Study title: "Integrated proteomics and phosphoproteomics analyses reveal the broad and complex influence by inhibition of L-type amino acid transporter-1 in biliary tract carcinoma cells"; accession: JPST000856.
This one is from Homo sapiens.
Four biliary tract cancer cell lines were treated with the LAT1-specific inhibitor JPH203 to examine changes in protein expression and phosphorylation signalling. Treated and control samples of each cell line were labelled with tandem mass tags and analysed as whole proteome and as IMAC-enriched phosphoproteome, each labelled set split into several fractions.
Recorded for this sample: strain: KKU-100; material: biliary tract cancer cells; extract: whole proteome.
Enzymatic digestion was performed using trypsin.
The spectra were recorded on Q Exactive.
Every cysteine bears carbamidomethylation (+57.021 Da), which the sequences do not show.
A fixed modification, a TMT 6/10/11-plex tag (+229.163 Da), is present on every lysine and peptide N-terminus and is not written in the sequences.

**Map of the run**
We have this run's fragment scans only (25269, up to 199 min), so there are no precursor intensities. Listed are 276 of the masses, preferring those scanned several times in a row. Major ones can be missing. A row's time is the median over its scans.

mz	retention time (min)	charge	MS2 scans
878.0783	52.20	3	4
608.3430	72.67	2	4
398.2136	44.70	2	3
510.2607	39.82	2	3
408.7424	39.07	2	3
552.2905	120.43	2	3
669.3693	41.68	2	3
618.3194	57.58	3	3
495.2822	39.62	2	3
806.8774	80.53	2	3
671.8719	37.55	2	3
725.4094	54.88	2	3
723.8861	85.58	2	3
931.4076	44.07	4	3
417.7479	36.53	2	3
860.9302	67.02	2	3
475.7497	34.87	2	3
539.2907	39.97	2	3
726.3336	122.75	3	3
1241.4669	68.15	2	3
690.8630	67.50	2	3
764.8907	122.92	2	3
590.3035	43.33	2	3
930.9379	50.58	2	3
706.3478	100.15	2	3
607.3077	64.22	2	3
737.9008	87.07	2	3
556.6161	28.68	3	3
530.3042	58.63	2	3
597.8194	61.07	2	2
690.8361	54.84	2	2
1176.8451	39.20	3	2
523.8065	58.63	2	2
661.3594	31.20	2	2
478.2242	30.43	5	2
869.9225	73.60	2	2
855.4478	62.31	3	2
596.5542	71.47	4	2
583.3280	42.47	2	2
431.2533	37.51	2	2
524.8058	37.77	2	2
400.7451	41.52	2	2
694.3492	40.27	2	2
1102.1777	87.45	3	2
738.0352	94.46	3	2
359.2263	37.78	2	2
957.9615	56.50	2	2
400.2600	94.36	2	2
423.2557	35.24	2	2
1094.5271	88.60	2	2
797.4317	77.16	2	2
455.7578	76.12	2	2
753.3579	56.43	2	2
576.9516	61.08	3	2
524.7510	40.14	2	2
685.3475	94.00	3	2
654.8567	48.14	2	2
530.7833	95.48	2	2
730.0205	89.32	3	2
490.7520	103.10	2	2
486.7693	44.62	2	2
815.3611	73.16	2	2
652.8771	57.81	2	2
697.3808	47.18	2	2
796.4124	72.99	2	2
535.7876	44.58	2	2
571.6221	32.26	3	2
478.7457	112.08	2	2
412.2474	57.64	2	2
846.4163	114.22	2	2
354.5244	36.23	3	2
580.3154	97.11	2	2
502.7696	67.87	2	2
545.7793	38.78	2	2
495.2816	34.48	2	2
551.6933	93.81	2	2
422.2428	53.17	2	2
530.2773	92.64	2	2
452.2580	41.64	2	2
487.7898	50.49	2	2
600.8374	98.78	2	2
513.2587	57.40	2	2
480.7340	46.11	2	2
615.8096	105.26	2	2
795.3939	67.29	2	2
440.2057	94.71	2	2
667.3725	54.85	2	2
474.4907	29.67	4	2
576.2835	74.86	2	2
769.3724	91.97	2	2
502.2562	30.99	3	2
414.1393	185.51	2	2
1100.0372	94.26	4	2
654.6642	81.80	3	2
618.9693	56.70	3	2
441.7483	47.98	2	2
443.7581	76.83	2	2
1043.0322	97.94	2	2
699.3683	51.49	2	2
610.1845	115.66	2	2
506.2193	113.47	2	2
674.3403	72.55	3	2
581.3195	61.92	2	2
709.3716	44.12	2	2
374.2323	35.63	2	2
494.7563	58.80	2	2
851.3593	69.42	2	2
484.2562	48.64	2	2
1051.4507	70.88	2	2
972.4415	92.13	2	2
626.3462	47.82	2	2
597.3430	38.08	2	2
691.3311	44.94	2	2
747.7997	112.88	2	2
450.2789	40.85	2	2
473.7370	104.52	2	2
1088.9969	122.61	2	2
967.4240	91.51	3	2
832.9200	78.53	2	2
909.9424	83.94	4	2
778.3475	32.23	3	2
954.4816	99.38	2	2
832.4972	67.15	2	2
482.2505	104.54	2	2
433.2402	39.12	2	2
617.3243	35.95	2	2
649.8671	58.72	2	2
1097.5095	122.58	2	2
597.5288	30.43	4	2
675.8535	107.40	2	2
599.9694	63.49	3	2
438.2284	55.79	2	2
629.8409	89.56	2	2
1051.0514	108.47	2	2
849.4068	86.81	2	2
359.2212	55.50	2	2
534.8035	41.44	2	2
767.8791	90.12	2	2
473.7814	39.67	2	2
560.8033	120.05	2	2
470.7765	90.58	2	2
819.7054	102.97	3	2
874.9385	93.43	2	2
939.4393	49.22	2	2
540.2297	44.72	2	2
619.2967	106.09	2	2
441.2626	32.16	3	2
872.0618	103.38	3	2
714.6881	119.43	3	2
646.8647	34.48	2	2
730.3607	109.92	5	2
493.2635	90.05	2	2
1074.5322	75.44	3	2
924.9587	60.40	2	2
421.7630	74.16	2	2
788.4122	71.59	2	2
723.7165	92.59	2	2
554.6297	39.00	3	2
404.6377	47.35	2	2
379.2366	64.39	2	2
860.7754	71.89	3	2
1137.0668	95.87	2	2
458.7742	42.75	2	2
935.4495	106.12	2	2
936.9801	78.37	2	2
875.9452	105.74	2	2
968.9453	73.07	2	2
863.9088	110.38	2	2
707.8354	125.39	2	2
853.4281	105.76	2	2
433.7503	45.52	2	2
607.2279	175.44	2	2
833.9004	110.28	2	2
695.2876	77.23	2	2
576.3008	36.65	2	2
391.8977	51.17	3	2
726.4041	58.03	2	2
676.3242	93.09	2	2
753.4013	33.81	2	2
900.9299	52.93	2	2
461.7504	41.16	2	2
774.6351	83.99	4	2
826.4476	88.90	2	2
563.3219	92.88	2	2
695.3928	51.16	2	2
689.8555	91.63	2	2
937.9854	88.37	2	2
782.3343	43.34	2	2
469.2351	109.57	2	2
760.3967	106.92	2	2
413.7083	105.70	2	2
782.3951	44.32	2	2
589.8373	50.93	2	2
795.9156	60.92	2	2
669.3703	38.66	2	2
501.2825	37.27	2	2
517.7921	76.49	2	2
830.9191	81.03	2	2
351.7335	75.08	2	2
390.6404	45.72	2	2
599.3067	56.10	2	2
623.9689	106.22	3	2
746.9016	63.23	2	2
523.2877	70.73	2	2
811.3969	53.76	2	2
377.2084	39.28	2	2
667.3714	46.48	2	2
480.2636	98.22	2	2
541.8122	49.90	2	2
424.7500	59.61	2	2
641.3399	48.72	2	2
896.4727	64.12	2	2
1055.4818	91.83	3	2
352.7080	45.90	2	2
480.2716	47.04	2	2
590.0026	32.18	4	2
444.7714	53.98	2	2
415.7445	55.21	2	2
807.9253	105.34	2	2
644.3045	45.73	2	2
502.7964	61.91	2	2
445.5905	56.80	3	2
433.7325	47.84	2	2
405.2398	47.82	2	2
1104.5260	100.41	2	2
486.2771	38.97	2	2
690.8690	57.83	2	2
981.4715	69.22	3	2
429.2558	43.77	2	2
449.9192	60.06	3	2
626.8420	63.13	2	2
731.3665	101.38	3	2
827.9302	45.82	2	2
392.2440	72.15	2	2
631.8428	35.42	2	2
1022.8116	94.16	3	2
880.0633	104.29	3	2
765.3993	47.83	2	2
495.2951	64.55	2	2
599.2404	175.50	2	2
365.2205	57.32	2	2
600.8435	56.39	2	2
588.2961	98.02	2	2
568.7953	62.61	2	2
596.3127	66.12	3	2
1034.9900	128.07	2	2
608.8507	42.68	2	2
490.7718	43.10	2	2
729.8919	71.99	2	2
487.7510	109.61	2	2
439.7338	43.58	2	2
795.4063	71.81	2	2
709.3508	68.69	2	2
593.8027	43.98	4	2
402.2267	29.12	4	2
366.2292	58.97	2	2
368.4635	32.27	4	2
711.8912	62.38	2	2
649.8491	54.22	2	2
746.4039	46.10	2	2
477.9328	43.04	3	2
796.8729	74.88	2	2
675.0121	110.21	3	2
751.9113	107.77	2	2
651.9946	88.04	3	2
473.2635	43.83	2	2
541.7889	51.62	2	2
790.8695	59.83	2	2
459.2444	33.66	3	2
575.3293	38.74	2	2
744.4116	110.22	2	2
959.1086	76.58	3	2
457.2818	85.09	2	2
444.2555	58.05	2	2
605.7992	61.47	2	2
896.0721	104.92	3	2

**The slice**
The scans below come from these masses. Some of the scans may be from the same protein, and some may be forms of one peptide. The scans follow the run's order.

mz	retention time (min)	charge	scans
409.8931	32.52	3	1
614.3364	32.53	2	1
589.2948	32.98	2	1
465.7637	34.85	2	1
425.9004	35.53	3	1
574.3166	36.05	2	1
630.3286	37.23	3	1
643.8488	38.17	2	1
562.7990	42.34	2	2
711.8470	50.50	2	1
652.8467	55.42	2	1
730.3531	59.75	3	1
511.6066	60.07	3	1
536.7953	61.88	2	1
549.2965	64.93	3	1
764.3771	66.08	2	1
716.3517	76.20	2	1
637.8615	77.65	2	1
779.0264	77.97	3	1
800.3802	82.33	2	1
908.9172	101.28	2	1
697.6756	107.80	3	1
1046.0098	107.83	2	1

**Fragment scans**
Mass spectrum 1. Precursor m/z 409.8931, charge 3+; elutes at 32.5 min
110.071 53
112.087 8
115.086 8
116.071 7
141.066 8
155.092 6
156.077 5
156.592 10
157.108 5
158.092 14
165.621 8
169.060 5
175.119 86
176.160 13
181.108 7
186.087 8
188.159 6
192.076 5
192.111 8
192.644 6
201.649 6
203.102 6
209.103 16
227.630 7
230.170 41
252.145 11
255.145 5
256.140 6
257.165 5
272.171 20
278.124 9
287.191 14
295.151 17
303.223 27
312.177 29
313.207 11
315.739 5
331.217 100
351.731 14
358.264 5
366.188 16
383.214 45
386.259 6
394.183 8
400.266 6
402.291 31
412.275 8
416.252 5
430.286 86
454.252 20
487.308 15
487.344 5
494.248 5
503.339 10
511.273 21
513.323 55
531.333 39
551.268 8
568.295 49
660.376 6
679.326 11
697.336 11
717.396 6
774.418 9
Fragment annotation:
175.119	y1 +R
312.177	y2 +H
156.592	y2 2+
383.214	y3 +A
192.111	y3 2+
454.252	y4 +A
227.630	y4 2+
511.273	y5 +G
256.140	y5 2+
568.295	y6 +G
697.336	y7 +E
331.217	b1 +T
430.286	b2 +V
531.333	b3 +T
660.376	b4 +E
717.396	b5 +G
774.418	b6 +G
157.108	y1-H2O
158.092	y1-NH3
295.151	y2-NH3
366.188	y3-NH3
494.248	y5-NH3
551.268	y6-NH3
679.326	y7-H2O
412.275	b2-H2O
513.323	b3-H2O
303.223	a1
402.291	a2
503.339	a3
181.108	int. AH-CO
186.087	int. GGA
209.103	int. AH
110.071	H immonium
112.087	R-NH3 immonium
230.170	tag ion
Putative peptide: TVTEGGAAHR (prob. 99%)

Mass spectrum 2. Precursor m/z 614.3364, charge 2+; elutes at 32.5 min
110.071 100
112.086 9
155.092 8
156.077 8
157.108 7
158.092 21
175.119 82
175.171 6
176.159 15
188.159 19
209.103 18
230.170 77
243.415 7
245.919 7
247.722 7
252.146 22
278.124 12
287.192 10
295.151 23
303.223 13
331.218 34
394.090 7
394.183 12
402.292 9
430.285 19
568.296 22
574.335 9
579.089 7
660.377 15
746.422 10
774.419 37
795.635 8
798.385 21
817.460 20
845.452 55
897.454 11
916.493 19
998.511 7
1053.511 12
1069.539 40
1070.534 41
The same neutral mass as scan 1, in a different charge state and at about the same time. Recurring here: scan 1's b1, b2, b4, b6, y1 and y6.
Fragment annotation:
175.119	y1 +R
568.296	y6
798.385	y8 +TE
897.454	y9 +V
331.218	b1 +T
430.285	b2 +V
660.377	b4 +TE
774.419	b6 +GG
845.452	b7 +A
916.493	b8 +A
157.108	y1-H2O
158.092	y1-NH3
295.151	y2-NH3
303.223	a1
402.292	a2
746.422	a6
817.460	a7
209.103	int. AH
110.071	H immonium
112.086	R-NH3 immonium
230.170	tag ion
Putative peptide: TVTEGGAAHR (prob. 99%)

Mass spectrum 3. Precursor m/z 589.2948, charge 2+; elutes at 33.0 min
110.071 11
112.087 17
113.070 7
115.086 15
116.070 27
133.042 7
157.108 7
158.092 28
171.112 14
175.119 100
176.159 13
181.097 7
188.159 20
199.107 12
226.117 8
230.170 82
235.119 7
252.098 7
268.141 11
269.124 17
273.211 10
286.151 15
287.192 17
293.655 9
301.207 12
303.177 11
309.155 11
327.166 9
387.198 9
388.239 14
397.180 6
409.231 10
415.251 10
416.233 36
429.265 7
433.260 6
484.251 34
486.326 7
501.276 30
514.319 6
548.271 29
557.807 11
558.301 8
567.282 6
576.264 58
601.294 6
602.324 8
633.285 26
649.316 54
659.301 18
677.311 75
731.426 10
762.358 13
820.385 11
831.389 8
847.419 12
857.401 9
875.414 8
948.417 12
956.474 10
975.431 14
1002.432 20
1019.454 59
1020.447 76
Fragment annotation:
175.119	y1 +R
303.177	y2 +Q
501.276	y4 +PT
602.324	y5 +T
762.358	y6 +C
287.192	b1 +G
416.233	b2 +E
576.264	b3 +C
677.311	b4 +T
875.414	b6 +PT
157.108	y1-H2O
158.092	y1-NH3
286.151	y2-NH3
387.198	y3-NH3
484.251	y4-NH3
659.301	b4-H2O
857.401	b6-H2O
388.239	a2
548.271	a3
649.316	a4
847.419	a6
171.112	int. TP-CO
181.097	int. TP-H2O
199.107	int. TP
309.155	int. PTQ-H2O
327.166	int. PTQ
112.087	R-NH3 immonium
133.042	C(cam) immonium
230.170	tag ion
Putative peptide: GECTPTQR (prob. 99%)

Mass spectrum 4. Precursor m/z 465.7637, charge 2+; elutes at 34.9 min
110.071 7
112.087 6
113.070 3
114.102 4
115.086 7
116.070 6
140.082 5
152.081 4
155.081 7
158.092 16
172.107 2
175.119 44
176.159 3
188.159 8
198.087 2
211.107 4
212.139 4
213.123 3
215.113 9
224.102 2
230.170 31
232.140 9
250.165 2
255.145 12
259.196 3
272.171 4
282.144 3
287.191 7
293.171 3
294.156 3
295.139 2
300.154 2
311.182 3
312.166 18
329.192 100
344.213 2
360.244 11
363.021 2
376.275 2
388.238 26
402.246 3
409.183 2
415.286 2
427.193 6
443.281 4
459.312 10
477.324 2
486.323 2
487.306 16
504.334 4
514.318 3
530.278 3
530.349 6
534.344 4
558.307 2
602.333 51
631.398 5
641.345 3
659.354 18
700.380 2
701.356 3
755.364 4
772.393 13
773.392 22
Fragment annotation:
175.119	y1 +R
272.171	y2 +P
329.192	y3 +G
287.191	b1 +G
388.238	b2 +T
487.306	b3 +V
602.333	b4 +D
659.354	b5 +G
158.092	y1-NH3
255.145	y2-NH3
311.182	y3-H2O
312.166	y3-NH3
427.193	y4-NH3
641.345	b5-H2O
259.196	a1
360.244	a2
459.312	a3
155.081	int. GP
112.087	R-NH3 immonium
230.170	tag ion
Putative peptide: GTVDGPR (prob. 99%)

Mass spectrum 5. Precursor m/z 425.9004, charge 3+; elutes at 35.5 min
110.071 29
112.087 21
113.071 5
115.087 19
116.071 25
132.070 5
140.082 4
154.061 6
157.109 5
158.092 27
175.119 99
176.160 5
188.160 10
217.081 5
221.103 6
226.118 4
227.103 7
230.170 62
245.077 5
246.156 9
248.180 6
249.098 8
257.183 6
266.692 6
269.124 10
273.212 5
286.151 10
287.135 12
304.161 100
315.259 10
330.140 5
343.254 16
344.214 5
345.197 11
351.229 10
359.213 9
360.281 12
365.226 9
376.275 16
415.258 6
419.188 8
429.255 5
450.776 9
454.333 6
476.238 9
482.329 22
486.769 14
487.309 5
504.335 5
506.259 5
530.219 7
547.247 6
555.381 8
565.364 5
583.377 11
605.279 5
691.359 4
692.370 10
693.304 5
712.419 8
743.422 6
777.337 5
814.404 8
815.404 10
Fragment annotation:
175.119	y1 +R
304.161	y2 +E
419.188	y3 +N(+0.98)
547.247	y4 +Q
777.337	y6 +TE
343.254	b1 +L
365.226	b4 2+ +RTE
429.255	b5 2+ +Q
486.769	b6 2+ +N(+0.98)
157.109	y1-H2O
158.092	y1-NH3
286.151	y2-H2O
287.135	y2-NH3
530.219	y4-NH3
482.329	b2-NH3
583.377	b3-NH3
712.419	b4-NH3
315.259	a1
217.081	int. N(+0.98)E-CO
245.077	int. N(+0.98)E
112.087	R-NH3 immonium
230.170	tag ion
Putative peptide: LRTEQN(+0.98)ER (prob. 99%)

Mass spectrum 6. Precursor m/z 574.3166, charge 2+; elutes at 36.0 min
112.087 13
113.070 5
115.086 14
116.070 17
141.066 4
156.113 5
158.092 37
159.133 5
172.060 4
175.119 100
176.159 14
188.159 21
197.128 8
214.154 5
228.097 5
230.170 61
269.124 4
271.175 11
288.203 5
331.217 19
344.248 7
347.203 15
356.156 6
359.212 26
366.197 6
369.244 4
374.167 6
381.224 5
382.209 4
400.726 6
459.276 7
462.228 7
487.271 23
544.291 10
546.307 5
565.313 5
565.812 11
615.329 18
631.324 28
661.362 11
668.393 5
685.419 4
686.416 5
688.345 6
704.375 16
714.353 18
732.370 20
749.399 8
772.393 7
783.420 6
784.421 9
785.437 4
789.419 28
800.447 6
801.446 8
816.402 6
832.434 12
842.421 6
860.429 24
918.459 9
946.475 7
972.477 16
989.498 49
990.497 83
Fragment annotation:
175.119	y1 +R
288.203	y2 +I
661.362	y6
789.419	y7 +Q
359.212	b1 +E
487.271	b2 +Q
631.324	b4 +SG
732.370	b5 +T
860.429	b6 +Q
158.092	y1-NH3
271.175	y2-NH3
772.393	y7-NH3
842.421	b6-H2O
331.217	a1
459.276	a2
546.307	a3
704.375	a5
832.434	a6
565.313	p-H2O 2+
374.167	int. QSGT
112.087	R-NH3 immonium
230.170	tag ion
Putative peptide: EQSGTQIR (prob. 85%)

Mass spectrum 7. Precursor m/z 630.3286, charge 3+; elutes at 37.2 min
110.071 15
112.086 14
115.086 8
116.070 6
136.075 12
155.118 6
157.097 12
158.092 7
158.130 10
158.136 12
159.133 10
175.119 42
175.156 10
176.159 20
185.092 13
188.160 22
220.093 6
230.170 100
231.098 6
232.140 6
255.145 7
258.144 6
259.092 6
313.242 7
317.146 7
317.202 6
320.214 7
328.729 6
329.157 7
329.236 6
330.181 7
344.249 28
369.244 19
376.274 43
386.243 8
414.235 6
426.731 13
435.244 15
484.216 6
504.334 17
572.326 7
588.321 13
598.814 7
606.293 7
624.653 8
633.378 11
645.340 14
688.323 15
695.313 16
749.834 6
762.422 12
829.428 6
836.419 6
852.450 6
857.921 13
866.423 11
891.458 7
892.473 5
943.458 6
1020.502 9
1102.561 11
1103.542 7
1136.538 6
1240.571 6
Fragment annotation:
376.274	y1 +K
504.334	y2 +Q
633.378	y3 +E
762.422	y4 +E
891.458	y5 +E
1020.502	y6 +E
320.214	b3 2+ +RPR
435.244	b5 2+ +DD
695.313	y9-NH3 2+
852.450	b5-NH3
426.731	b5-NH3 2+
624.653	p-NH3 3+
484.216	int. PRDD
112.086	R-NH3 immonium
230.170	tag ion
Putative peptide: RPRDDEEEEQK (prob. 99%)

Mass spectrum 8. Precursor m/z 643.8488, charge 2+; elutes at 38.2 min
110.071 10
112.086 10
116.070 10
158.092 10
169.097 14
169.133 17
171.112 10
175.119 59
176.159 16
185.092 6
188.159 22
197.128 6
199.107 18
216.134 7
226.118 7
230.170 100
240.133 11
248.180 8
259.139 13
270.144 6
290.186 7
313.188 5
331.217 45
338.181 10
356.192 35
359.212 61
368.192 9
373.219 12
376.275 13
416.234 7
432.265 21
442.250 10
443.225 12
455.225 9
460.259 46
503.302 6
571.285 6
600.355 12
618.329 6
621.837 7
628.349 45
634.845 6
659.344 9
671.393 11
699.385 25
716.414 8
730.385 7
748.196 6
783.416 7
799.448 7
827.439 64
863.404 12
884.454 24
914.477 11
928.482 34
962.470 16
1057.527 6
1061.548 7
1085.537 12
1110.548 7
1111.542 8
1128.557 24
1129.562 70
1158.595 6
Fragment annotation:
175.119	y1 +R
373.219	y3 +PT
659.344	y6 +AQS
730.385	y7 +A
928.482	y9 +TP
359.212	b1 +E
460.259	b2 +T
628.349	b4 +PA
699.385	b5 +A
827.439	b6 +Q
914.477	b7 +S
158.092	y1-NH3
259.139	y2-NH3
356.192	y3-NH3
443.225	y4-NH3
571.285	y5-NH3
442.250	b2-H2O
331.217	a1
432.265	a2
600.355	a4
671.393	a5
799.448	a6
634.845	p-H2O 2+
169.097	int. PA
171.112	int. TP-CO
185.092	int. SP
199.107	int. TP
240.133	int. PAA
270.144	int. TPA
368.192	int. PAAQ
455.225	int. PAAQS
112.086	R-NH3 immonium
230.170	tag ion
Putative peptide: ETPAAQSPTR (prob. 99%)

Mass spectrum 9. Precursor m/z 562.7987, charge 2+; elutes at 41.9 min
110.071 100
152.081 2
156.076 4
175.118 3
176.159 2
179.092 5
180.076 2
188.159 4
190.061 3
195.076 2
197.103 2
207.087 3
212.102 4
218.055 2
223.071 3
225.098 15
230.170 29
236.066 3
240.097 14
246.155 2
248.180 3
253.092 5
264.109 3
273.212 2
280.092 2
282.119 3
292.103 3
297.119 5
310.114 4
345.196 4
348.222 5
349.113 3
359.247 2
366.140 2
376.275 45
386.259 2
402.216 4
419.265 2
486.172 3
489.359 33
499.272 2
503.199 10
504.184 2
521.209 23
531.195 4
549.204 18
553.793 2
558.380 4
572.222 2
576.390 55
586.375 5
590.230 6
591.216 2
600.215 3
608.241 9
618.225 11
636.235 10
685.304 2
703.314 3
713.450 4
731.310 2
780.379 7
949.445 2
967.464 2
Fragment annotation: none
Putative peptide: no reliable match

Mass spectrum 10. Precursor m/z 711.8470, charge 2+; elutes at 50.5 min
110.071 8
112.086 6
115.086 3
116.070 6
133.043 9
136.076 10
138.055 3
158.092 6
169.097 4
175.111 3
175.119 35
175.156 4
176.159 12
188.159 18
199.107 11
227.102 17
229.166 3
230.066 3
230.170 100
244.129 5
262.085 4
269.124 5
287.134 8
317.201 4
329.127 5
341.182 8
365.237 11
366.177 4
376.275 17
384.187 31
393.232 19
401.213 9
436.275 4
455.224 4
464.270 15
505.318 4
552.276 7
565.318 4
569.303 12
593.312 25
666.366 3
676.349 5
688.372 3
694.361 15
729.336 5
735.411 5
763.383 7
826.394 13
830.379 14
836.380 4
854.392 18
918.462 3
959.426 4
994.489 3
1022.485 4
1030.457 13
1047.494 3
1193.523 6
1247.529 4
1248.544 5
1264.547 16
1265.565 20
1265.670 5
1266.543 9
Fragment annotation:
175.119	y1 +R
401.213	y3 +PE
569.303	y5 +PA
729.336	y6 +C
830.379	y7 +T
959.426	y8 +E
1030.457	y9 +A
393.232	b1 +Y
464.270	b2 +A
593.312	b3 +E
694.361	b4 +T
854.392	b5 +C
1022.485	b7 +PA
158.092	y1-NH3
287.134	y2-NH3
384.187	y3-NH3
455.224	y4-NH3
552.276	y5-NH3
676.349	b4-H2O
836.380	b5-H2O
365.237	a1
436.275	a2
565.318	a3
666.366	a4
826.394	a5
994.489	a7
169.097	int. PA
199.107	int. PE-CO
227.102	int. PE
262.085	int. TC
329.127	int. CPA
112.086	R-NH3 immonium
133.043	C(cam) immonium
136.076	Y immonium
230.170	tag ion
Putative peptide: YAETCPAPER (prob. 99%)

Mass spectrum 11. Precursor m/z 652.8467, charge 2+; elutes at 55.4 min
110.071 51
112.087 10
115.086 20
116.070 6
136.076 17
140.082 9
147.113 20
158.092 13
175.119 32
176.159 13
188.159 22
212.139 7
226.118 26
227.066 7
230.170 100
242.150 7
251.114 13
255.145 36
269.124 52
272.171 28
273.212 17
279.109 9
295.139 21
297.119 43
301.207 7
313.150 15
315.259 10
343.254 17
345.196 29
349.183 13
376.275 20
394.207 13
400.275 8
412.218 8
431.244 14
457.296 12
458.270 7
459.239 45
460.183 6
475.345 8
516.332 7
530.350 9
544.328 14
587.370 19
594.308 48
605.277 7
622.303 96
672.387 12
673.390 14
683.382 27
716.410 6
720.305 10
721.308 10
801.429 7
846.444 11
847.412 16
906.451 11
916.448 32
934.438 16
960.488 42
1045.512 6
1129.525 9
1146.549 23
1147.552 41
Fragment annotation:
175.119	y1 +R
272.171	y2 +P
458.270	y4 +SV
683.382	y6 +PQ
846.444	y7 +Y
960.488	y8 +N
345.196	b1 +D
459.239	b2 +N
622.303	b3 +Y
847.412	b5 +PQ
934.438	b6 +S
158.092	y1-NH3
255.145	y2-NH3
605.277	b3-NH3
431.244	a2
594.308	a3
906.451	a6
295.139	int. PQS-H2O
313.150	int. PQS
412.218	int. PQSV
112.087	R-NH3 immonium
136.076	Y immonium
230.170	tag ion
Putative peptide: DNYPQSVPR (prob. 99%)

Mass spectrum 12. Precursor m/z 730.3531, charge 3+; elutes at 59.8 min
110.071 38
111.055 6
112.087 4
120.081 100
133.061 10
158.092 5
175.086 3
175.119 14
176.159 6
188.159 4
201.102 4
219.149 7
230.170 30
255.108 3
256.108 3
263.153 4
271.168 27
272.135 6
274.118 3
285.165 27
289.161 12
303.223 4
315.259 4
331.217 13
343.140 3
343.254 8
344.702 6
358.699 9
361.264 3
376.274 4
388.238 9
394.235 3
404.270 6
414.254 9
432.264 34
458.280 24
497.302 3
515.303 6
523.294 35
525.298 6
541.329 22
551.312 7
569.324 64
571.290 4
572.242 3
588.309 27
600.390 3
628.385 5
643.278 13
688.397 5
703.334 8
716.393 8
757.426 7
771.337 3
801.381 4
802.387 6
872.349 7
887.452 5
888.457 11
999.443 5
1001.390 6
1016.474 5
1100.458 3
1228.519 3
Fragment annotation:
133.061	y1 +N
1016.474	y9
331.217	b1 +T
432.264	b2 +T
569.324	b3 +H
285.165	b3 2+
716.393	b4 +F
358.699	b4 2+
999.443	y9-NH3
1228.519	y12-NH3
414.254	b2-H2O
551.312	b3-H2O
303.223	a1
404.270	a2
541.329	a3
688.397	a4
110.071	H immonium
112.087	R-NH3 immonium
120.081	F immonium
230.170	tag ion
Putative peptide: TTHFVEGGDAGNREDQIN (prob. 80%)

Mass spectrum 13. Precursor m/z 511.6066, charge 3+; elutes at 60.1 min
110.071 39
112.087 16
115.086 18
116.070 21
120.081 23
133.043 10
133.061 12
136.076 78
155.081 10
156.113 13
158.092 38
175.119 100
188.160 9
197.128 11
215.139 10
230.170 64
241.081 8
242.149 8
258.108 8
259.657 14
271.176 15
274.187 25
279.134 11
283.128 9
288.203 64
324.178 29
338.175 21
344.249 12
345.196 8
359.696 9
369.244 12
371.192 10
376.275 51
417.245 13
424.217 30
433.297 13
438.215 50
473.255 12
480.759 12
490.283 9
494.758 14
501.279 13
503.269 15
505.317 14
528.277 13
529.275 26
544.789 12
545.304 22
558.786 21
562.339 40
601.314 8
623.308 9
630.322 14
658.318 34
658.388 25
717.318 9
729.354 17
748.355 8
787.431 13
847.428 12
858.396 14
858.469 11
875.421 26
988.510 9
Fragment annotation:
175.119	y1 +R
288.203	y2 +L
417.245	y3 +E
545.304	y4 +Q
658.388	y5 +L
787.431	y6 +E
858.469	y7 +A
338.175	b3 2+ +RCE
875.421	b5 +AE
438.215	b5 2+
988.510	b6 +L
494.758	b6 2+
558.786	b7 2+ +Q
623.308	b8 2+ +E
158.092	y1-NH3
271.176	y2-NH3
528.277	y4-NH3
529.275	b2-NH3
658.318	b3-NH3
729.354	b4-NH3
858.396	b5-NH3
847.428	a5
242.149	int. LQ
258.108	int. QE
371.192	int. ELQ
112.087	R-NH3 immonium
133.043	C(cam) immonium
230.170	tag ion
Putative peptide: RCEAELQELR (prob. 99%)

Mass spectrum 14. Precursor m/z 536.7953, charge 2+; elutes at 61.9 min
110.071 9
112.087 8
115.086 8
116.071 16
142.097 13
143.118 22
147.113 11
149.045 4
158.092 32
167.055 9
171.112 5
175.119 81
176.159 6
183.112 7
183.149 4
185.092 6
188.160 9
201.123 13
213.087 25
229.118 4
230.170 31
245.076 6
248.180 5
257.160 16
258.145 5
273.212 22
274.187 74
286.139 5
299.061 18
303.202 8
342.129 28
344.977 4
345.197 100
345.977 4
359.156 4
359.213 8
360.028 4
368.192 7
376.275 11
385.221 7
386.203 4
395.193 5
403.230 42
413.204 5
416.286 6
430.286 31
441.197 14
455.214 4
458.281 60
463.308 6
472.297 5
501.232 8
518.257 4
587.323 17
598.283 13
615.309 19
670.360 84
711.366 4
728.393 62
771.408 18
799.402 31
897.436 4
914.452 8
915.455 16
Fragment annotation:
175.119	y1 +R
274.187	y2 +V
403.230	y3 +E
518.257	y4 +D
615.309	y5 +P
728.393	y6 +L
345.197	b1 +D
458.281	b2 +L
670.360	b4 +PD
799.402	b5 +E
158.092	y1-NH3
257.160	y2-NH3
385.221	y3-H2O
386.203	y3-NH3
501.232	y4-NH3
598.283	y5-NH3
711.366	y6-NH3
430.286	a2
771.408	a5
185.092	int. PD-CO
201.123	int. EV-CO
213.087	int. PD
229.118	int. EV
245.076	int. DE
342.129	int. PDE
441.197	int. PDEV
455.214	int. LPDE
112.087	R-NH3 immonium
230.170	tag ion
Putative peptide: DLPDEVR (prob. 99%)

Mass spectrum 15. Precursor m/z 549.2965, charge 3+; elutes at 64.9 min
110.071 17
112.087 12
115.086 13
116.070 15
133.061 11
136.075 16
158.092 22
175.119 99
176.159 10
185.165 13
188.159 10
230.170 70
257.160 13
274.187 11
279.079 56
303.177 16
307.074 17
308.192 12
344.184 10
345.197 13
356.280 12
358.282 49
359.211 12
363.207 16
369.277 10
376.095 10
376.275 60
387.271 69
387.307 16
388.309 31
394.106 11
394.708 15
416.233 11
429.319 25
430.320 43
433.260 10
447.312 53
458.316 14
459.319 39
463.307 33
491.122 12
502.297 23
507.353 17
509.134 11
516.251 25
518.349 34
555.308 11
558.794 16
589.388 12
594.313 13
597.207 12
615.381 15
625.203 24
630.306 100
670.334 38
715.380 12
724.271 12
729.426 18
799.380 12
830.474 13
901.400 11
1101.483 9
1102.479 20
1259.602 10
Fragment annotation:
175.119	y1 +R
274.187	y2 +V
387.271	y3 +L
502.297	y4 +D
615.381	y5 +L
308.192	y5 2+
729.426	y6 +N
830.474	y7 +T
359.211	b1 +E
416.233	b2 +G
344.184	b4 2+ +RD
516.251	b7 2+ +ETN
1259.602	b9 +LD
630.306	b9 2+
158.092	y1-NH3
257.160	y2-NH3
555.308	b3-NH3
670.334	b4-NH3
799.380	b5-NH3
112.087	R-NH3 immonium
230.170	tag ion
Putative peptide: EGRDETNLDLVR (prob. 99%)

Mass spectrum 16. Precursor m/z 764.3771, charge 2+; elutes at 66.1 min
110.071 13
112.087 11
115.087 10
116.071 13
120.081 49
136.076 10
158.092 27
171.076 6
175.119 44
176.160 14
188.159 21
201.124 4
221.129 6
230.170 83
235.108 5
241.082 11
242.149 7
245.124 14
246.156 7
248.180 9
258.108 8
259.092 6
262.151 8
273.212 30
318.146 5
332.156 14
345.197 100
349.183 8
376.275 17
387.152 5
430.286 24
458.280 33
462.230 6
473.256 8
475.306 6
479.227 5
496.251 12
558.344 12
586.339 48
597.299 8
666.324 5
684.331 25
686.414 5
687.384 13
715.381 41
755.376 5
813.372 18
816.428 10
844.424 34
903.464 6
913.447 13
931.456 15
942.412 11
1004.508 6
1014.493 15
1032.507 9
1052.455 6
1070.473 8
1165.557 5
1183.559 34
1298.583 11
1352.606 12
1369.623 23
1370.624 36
Fragment annotation:
175.119	y1 +R
262.151	y2 +S
349.183	y3 +S
496.251	y4 +F
597.299	y5 +T
684.331	y6 +S
813.372	y7 +E
942.412	y8 +E
1070.473	y9 +Q
1183.559	y10 +I
345.197	b1 +D
458.280	b2 +I
586.339	b3 +Q
715.381	b4 +E
844.424	b5 +E
931.456	b6 +S
1032.507	b7 +T
158.092	y1-NH3
245.124	y2-NH3
332.156	y3-NH3
479.227	y4-NH3
666.324	y6-H2O
1052.455	y9-H2O
1165.557	y10-H2O
913.447	b6-H2O
1014.493	b7-H2O
430.286	a2
558.344	a3
687.384	a4
816.428	a5
903.464	a6
1004.508	a7
755.376	p-H2O 2+
235.108	int. FS
241.082	int. EE-H2O
242.149	int. IQ
258.108	int. QE
259.092	int. EE
387.152	int. QEE
112.087	R-NH3 immonium
120.081	F immonium
230.170	tag ion
Putative peptide: DIQEESTFSSR (prob. 99%)

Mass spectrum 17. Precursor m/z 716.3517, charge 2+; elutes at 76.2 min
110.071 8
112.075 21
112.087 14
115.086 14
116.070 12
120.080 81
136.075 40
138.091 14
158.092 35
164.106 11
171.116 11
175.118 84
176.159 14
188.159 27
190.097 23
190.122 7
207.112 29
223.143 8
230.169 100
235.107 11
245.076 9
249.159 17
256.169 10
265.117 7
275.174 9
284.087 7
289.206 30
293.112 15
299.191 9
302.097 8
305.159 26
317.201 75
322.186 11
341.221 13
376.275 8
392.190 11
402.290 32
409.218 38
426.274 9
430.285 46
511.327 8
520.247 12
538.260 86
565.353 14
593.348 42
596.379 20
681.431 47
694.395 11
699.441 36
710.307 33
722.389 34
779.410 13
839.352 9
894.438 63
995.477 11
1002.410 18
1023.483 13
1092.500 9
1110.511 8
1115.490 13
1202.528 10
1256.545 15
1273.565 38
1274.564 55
Fragment annotation:
175.118	y1 +R
322.186	y2 +F
409.218	y3 +S
538.260	y4 +E
710.307	y6 +GD
839.352	y7 +E
1002.410	y8 +Y
1115.490	y9 +I
317.201	b1 +S
430.285	b2 +I
593.348	b3 +Y
722.389	b4 +E
779.410	b5 +G
894.438	b6 +D
1023.483	b7 +E
1110.511	b8 +S
158.092	y1-NH3
305.159	y2-NH3
392.190	y3-NH3
520.247	y4-H2O
1092.500	b8-H2O
289.206	a1
402.290	a2
565.353	a3
694.395	a4
207.112	int. SF-CO
235.107	int. SF
245.076	int. DE
265.117	int. YE-CO
284.087	int. EGD-H2O
293.112	int. YE
302.097	int. EGD
112.087	R-NH3 immonium
120.080	F immonium
136.075	Y immonium
230.169	tag ion
Putative peptide: SIYEGDESFR (prob. 99%)

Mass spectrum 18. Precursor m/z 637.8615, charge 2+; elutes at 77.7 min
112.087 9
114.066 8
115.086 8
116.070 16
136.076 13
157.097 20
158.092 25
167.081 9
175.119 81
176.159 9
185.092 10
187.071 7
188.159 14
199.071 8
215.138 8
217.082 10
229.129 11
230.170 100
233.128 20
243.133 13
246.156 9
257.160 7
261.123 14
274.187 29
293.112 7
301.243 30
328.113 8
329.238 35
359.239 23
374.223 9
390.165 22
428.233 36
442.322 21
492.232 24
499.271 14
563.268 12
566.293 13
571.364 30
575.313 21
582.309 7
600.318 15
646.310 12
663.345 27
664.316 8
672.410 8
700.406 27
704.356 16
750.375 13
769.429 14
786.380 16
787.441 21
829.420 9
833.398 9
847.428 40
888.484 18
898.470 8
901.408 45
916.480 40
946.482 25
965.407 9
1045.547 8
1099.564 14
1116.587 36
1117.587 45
Fragment annotation:
175.119	y1 +R
246.156	y2 +A
359.239	y3 +L
575.313	y5 +SE
704.356	y6 +E
833.398	y7 +E
946.482	y8 +L
329.238	b1 +V
442.322	b2 +L
571.364	b3 +E
700.406	b4 +E
787.441	b5 +S
916.480	b6 +E
158.092	y1-NH3
229.129	y2-NH3
769.429	b5-H2O
898.470	b6-H2O
301.243	a1
672.410	a4
888.484	a6
112.087	R-NH3 immonium
230.170	tag ion
Putative peptide: VLEESELAR (prob. 99%)

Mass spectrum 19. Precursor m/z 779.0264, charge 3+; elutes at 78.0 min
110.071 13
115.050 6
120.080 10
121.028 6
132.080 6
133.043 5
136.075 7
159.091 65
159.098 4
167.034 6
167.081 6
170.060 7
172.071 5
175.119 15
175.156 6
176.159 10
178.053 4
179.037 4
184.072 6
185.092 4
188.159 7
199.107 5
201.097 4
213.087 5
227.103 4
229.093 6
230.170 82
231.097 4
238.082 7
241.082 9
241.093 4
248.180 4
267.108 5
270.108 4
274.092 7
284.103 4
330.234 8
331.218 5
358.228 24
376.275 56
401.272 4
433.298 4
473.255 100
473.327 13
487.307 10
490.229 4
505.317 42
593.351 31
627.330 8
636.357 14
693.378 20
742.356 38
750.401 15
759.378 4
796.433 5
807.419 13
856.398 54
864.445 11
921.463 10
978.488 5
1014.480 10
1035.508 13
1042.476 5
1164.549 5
Fragment annotation:
376.275	y1 +K
505.317	y2 +E
636.357	y3 +M
693.378	y4 +G
750.401	y5 +G
807.419	y6 +G
864.445	y7 +G
921.463	y8 +G
978.488	y9 +G
1035.508	y10 +G
1164.549	y11 +E
358.228	b1 +Q
473.255	b2 +D
627.330	b4 +PG
742.356	b5 +D
856.398	b6 +N
1042.476	b7 +W
487.307	y2-H2O
330.234	a1
1014.480	a7
115.050	int. GG
172.071	int. GGG
185.092	int. DP-CO
213.087	int. DP
229.093	int. GGGG
270.108	int. DPG
159.091	W immonium
230.170	tag ion
Putative peptide: QDPGDNWEEGGGGGGGMEK (prob. 99%)

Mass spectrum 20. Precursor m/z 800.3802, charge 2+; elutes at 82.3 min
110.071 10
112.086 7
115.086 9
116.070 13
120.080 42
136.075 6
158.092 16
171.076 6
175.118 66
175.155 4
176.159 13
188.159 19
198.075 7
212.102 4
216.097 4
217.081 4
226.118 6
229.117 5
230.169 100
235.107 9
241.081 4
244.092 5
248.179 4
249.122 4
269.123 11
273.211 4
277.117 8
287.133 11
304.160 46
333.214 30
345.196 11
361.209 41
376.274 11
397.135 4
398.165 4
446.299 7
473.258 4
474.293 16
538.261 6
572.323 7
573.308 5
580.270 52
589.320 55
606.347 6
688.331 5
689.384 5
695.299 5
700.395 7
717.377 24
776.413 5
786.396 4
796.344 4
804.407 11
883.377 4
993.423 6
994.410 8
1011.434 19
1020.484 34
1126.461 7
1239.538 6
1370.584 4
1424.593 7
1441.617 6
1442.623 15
Fragment annotation:
175.118	y1 +R
304.160	y2 +E
580.270	y4 +FE
695.299	y5 +D
796.344	y6 +T
883.377	y7 +S
1011.434	y8 +Q
1126.461	y9 +D
1239.538	y10 +L
361.209	b1 +M
474.293	b2 +L
589.320	b3 +D
717.377	b4 +Q
804.407	b5 +S
1020.484	b7 +TD
158.092	y1-NH3
287.133	y2-NH3
993.423	y8-H2O
994.410	y8-NH3
786.396	b5-H2O
333.214	a1
446.299	a2
689.384	a4
776.413	a5
216.097	int. QS
217.081	int. TD
229.117	int. LD
244.092	int. DQ
249.122	int. FE-CO
277.117	int. FE
112.086	R-NH3 immonium
120.080	F immonium
230.169	tag ion
Putative peptide: MLDQSTDFEER (prob. 99%)

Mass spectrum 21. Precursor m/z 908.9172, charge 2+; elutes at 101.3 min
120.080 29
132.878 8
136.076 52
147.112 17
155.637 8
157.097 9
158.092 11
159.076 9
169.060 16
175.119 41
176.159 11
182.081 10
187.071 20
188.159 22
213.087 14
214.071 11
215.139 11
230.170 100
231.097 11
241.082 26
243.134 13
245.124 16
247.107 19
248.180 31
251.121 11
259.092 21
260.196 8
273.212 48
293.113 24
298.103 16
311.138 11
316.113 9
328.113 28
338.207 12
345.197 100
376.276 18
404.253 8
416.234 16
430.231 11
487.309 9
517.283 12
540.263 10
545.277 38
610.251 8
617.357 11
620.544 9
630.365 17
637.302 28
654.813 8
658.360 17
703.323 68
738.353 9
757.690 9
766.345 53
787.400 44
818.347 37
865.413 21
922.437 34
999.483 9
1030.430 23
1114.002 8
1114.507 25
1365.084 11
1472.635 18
Fragment annotation:
175.119	y1 +R
540.263	y4 +FMS
703.323	y5 +Y
818.347	y6 +D
1030.430	y8 +PD
1472.635	y12
345.197	b1 +N(+0.98)
416.234	b2 +A
545.277	b3 +E
658.360	b4 +I
787.400	b5 +E
999.483	b7 +PD
1114.507	b8 +D
158.092	y1-NH3
245.124	y2-NH3
517.283	a3
630.365	a4
213.087	int. PD
215.139	int. EI-CO
243.134	int. EI
311.138	int. YF
328.113	int. PDD
120.080	F immonium
136.076	Y immonium
230.170	tag ion
Putative peptide: N(+0.98)AEIEPDDYFMSR (prob. 99%)

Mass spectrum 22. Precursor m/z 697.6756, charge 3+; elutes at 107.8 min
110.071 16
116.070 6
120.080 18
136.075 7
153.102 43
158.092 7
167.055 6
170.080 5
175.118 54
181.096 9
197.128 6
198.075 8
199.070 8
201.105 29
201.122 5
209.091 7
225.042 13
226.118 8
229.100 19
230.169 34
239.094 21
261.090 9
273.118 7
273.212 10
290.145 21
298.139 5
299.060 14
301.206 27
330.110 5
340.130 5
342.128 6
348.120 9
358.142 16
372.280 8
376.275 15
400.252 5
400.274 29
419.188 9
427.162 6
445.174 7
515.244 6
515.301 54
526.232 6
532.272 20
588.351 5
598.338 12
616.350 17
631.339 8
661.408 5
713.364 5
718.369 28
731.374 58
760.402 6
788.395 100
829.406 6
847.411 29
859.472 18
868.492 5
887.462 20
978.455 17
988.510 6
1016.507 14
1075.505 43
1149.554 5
Fragment annotation:
175.118	y1 +R
290.145	y2 +D
419.188	y3 +E
532.272	y4 +L
631.339	y5 +V
718.369	y6 +S
847.411	y7 +E
978.455	y8 +M
1075.505	y9 +P
301.206	b1 +A
400.274	b2 +V
515.301	b3 +D
616.350	b4 +T
731.374	b5 +D
788.395	b6 +G
887.462	b7 +V
1016.507	b8 +E
158.092	y1-NH3
273.118	y2-NH3
515.244	y4-NH3
829.406	y7-H2O
598.338	b4-H2O
713.364	b5-H2O
273.212	a1
372.280	a2
588.351	a4
760.402	a6
859.472	a7
988.510	a8
201.105	int. PM-CO
229.100	int. PM
261.090	int. ME
330.110	int. MES-H2O
340.130	int. EPM-H2O
348.120	int. MES
358.142	int. EPM
445.174	int. PMES
230.169	tag ion
Putative peptide: AVDTDGVEPMESVLEDR (prob. 99%)

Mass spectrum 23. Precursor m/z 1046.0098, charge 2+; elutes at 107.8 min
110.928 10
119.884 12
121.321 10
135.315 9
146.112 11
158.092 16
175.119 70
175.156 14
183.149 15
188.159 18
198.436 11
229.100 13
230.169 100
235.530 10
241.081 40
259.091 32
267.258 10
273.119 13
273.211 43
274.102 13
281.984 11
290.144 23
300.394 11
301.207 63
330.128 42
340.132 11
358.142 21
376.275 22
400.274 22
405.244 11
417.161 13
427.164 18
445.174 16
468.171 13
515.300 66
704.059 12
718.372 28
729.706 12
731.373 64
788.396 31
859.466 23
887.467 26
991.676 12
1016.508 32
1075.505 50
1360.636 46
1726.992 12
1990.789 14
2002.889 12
Same neutral mass as scan 22, in a different charge state and at about the same time. Shared peaks include that scan's b5, b6, b7, b8, y1, y2, y6 and y9.
Fragment annotation:
175.119	y1 +R
290.144	y2 +D
718.372	y6
1075.505	y9 +PME
1360.636	y12 +GVE
301.207	b1 +A
400.274	b2 +V
515.300	b3 +D
731.373	b5 +TD
788.396	b6 +G
887.467	b7 +V
1016.508	b8 +E
158.092	y1-NH3
273.119	y2-NH3
273.211	a1
859.466	a7
229.100	int. PM
274.102	int. TDG
340.132	int. EPM-H2O
358.142	int. EPM
445.174	int. PMES
230.169	tag ion
Putative peptide: AVDTDGVEPMESVLEDR (prob. 99%)

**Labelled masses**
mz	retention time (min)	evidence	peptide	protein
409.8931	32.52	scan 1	TVTEGGAAHR	PPP1R9B
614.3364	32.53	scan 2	TVTEGGAAHR	PPP1R9B
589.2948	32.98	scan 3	GECTPTQR	NUP210
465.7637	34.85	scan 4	GTVDGPR	ADAR
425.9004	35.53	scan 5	LRTEQN(+0.98)ER	KTN1
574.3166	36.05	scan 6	EQSGTQIR	EXOG
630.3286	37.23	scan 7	RPRDDEEEEQK	CTNNBL1
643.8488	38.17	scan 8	ETPAAQSPTR	SMTN
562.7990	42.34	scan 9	unlabelled	-
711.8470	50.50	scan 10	YAETCPAPER	MYO1C (or a close relative)
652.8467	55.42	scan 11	DNYPQSVPR	MYO1C (or a close relative)
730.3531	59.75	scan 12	TTHFVEGGDAGNREDQIN (uncertain)	RPL7, if the peptide is right
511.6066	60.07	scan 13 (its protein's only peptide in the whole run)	RCEAELQELR	KIFC3 (rests on one peptide)
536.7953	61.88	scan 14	DLPDEVR	PPP6R3
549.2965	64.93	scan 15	EGRDETNLDLVR	ERCC4
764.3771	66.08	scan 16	DIQEESTFSSR	LRPPRC
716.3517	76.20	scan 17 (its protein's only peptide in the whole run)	SIYEGDESFR	RWDD4 (rests on one peptide)
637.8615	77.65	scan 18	VLEESELAR	PPP1R9B
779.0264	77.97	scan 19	QDPGDNWEEGGGGGGGMEK	CDV3
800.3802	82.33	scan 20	MLDQSTDFEER	SMTN
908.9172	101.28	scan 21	N(+0.98)AEIEPDDYFMSR	EXOG
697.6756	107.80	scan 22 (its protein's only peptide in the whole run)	AVDTDGVEPMESVLEDR	GATC (rests on one peptide)
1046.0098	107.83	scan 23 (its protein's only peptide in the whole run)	AVDTDGVEPMESVLEDR	GATC (rests on one peptide)

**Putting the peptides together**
- Scans 1, 2 and 18: 2 peptides of Neurabin-2 (PPP1R9B, Q96SB3). These scans cover residues 530-539 and 782-790 of its 817 residues.
- Scans 6 and 21: 2 peptides of Nuclease EXOG, mitochondrial (EXOG, Q9Y2C4). These scans cover residues 334-346 and 358-365 of its 368 residues.
- Scans 8 and 20: 2 peptides of Smoothelin (SMTN, P53814). These scans cover residues 271-280 and 595-605 of its 917 residues.
- Scans 10 and 11: 2 peptides of Isoform 3 of Unconventional myosin-Ic (MYO1C, O00159-3). These scans cover residues 138-147 and 867-875 of its 1044 residues. Each could also come from a close relative.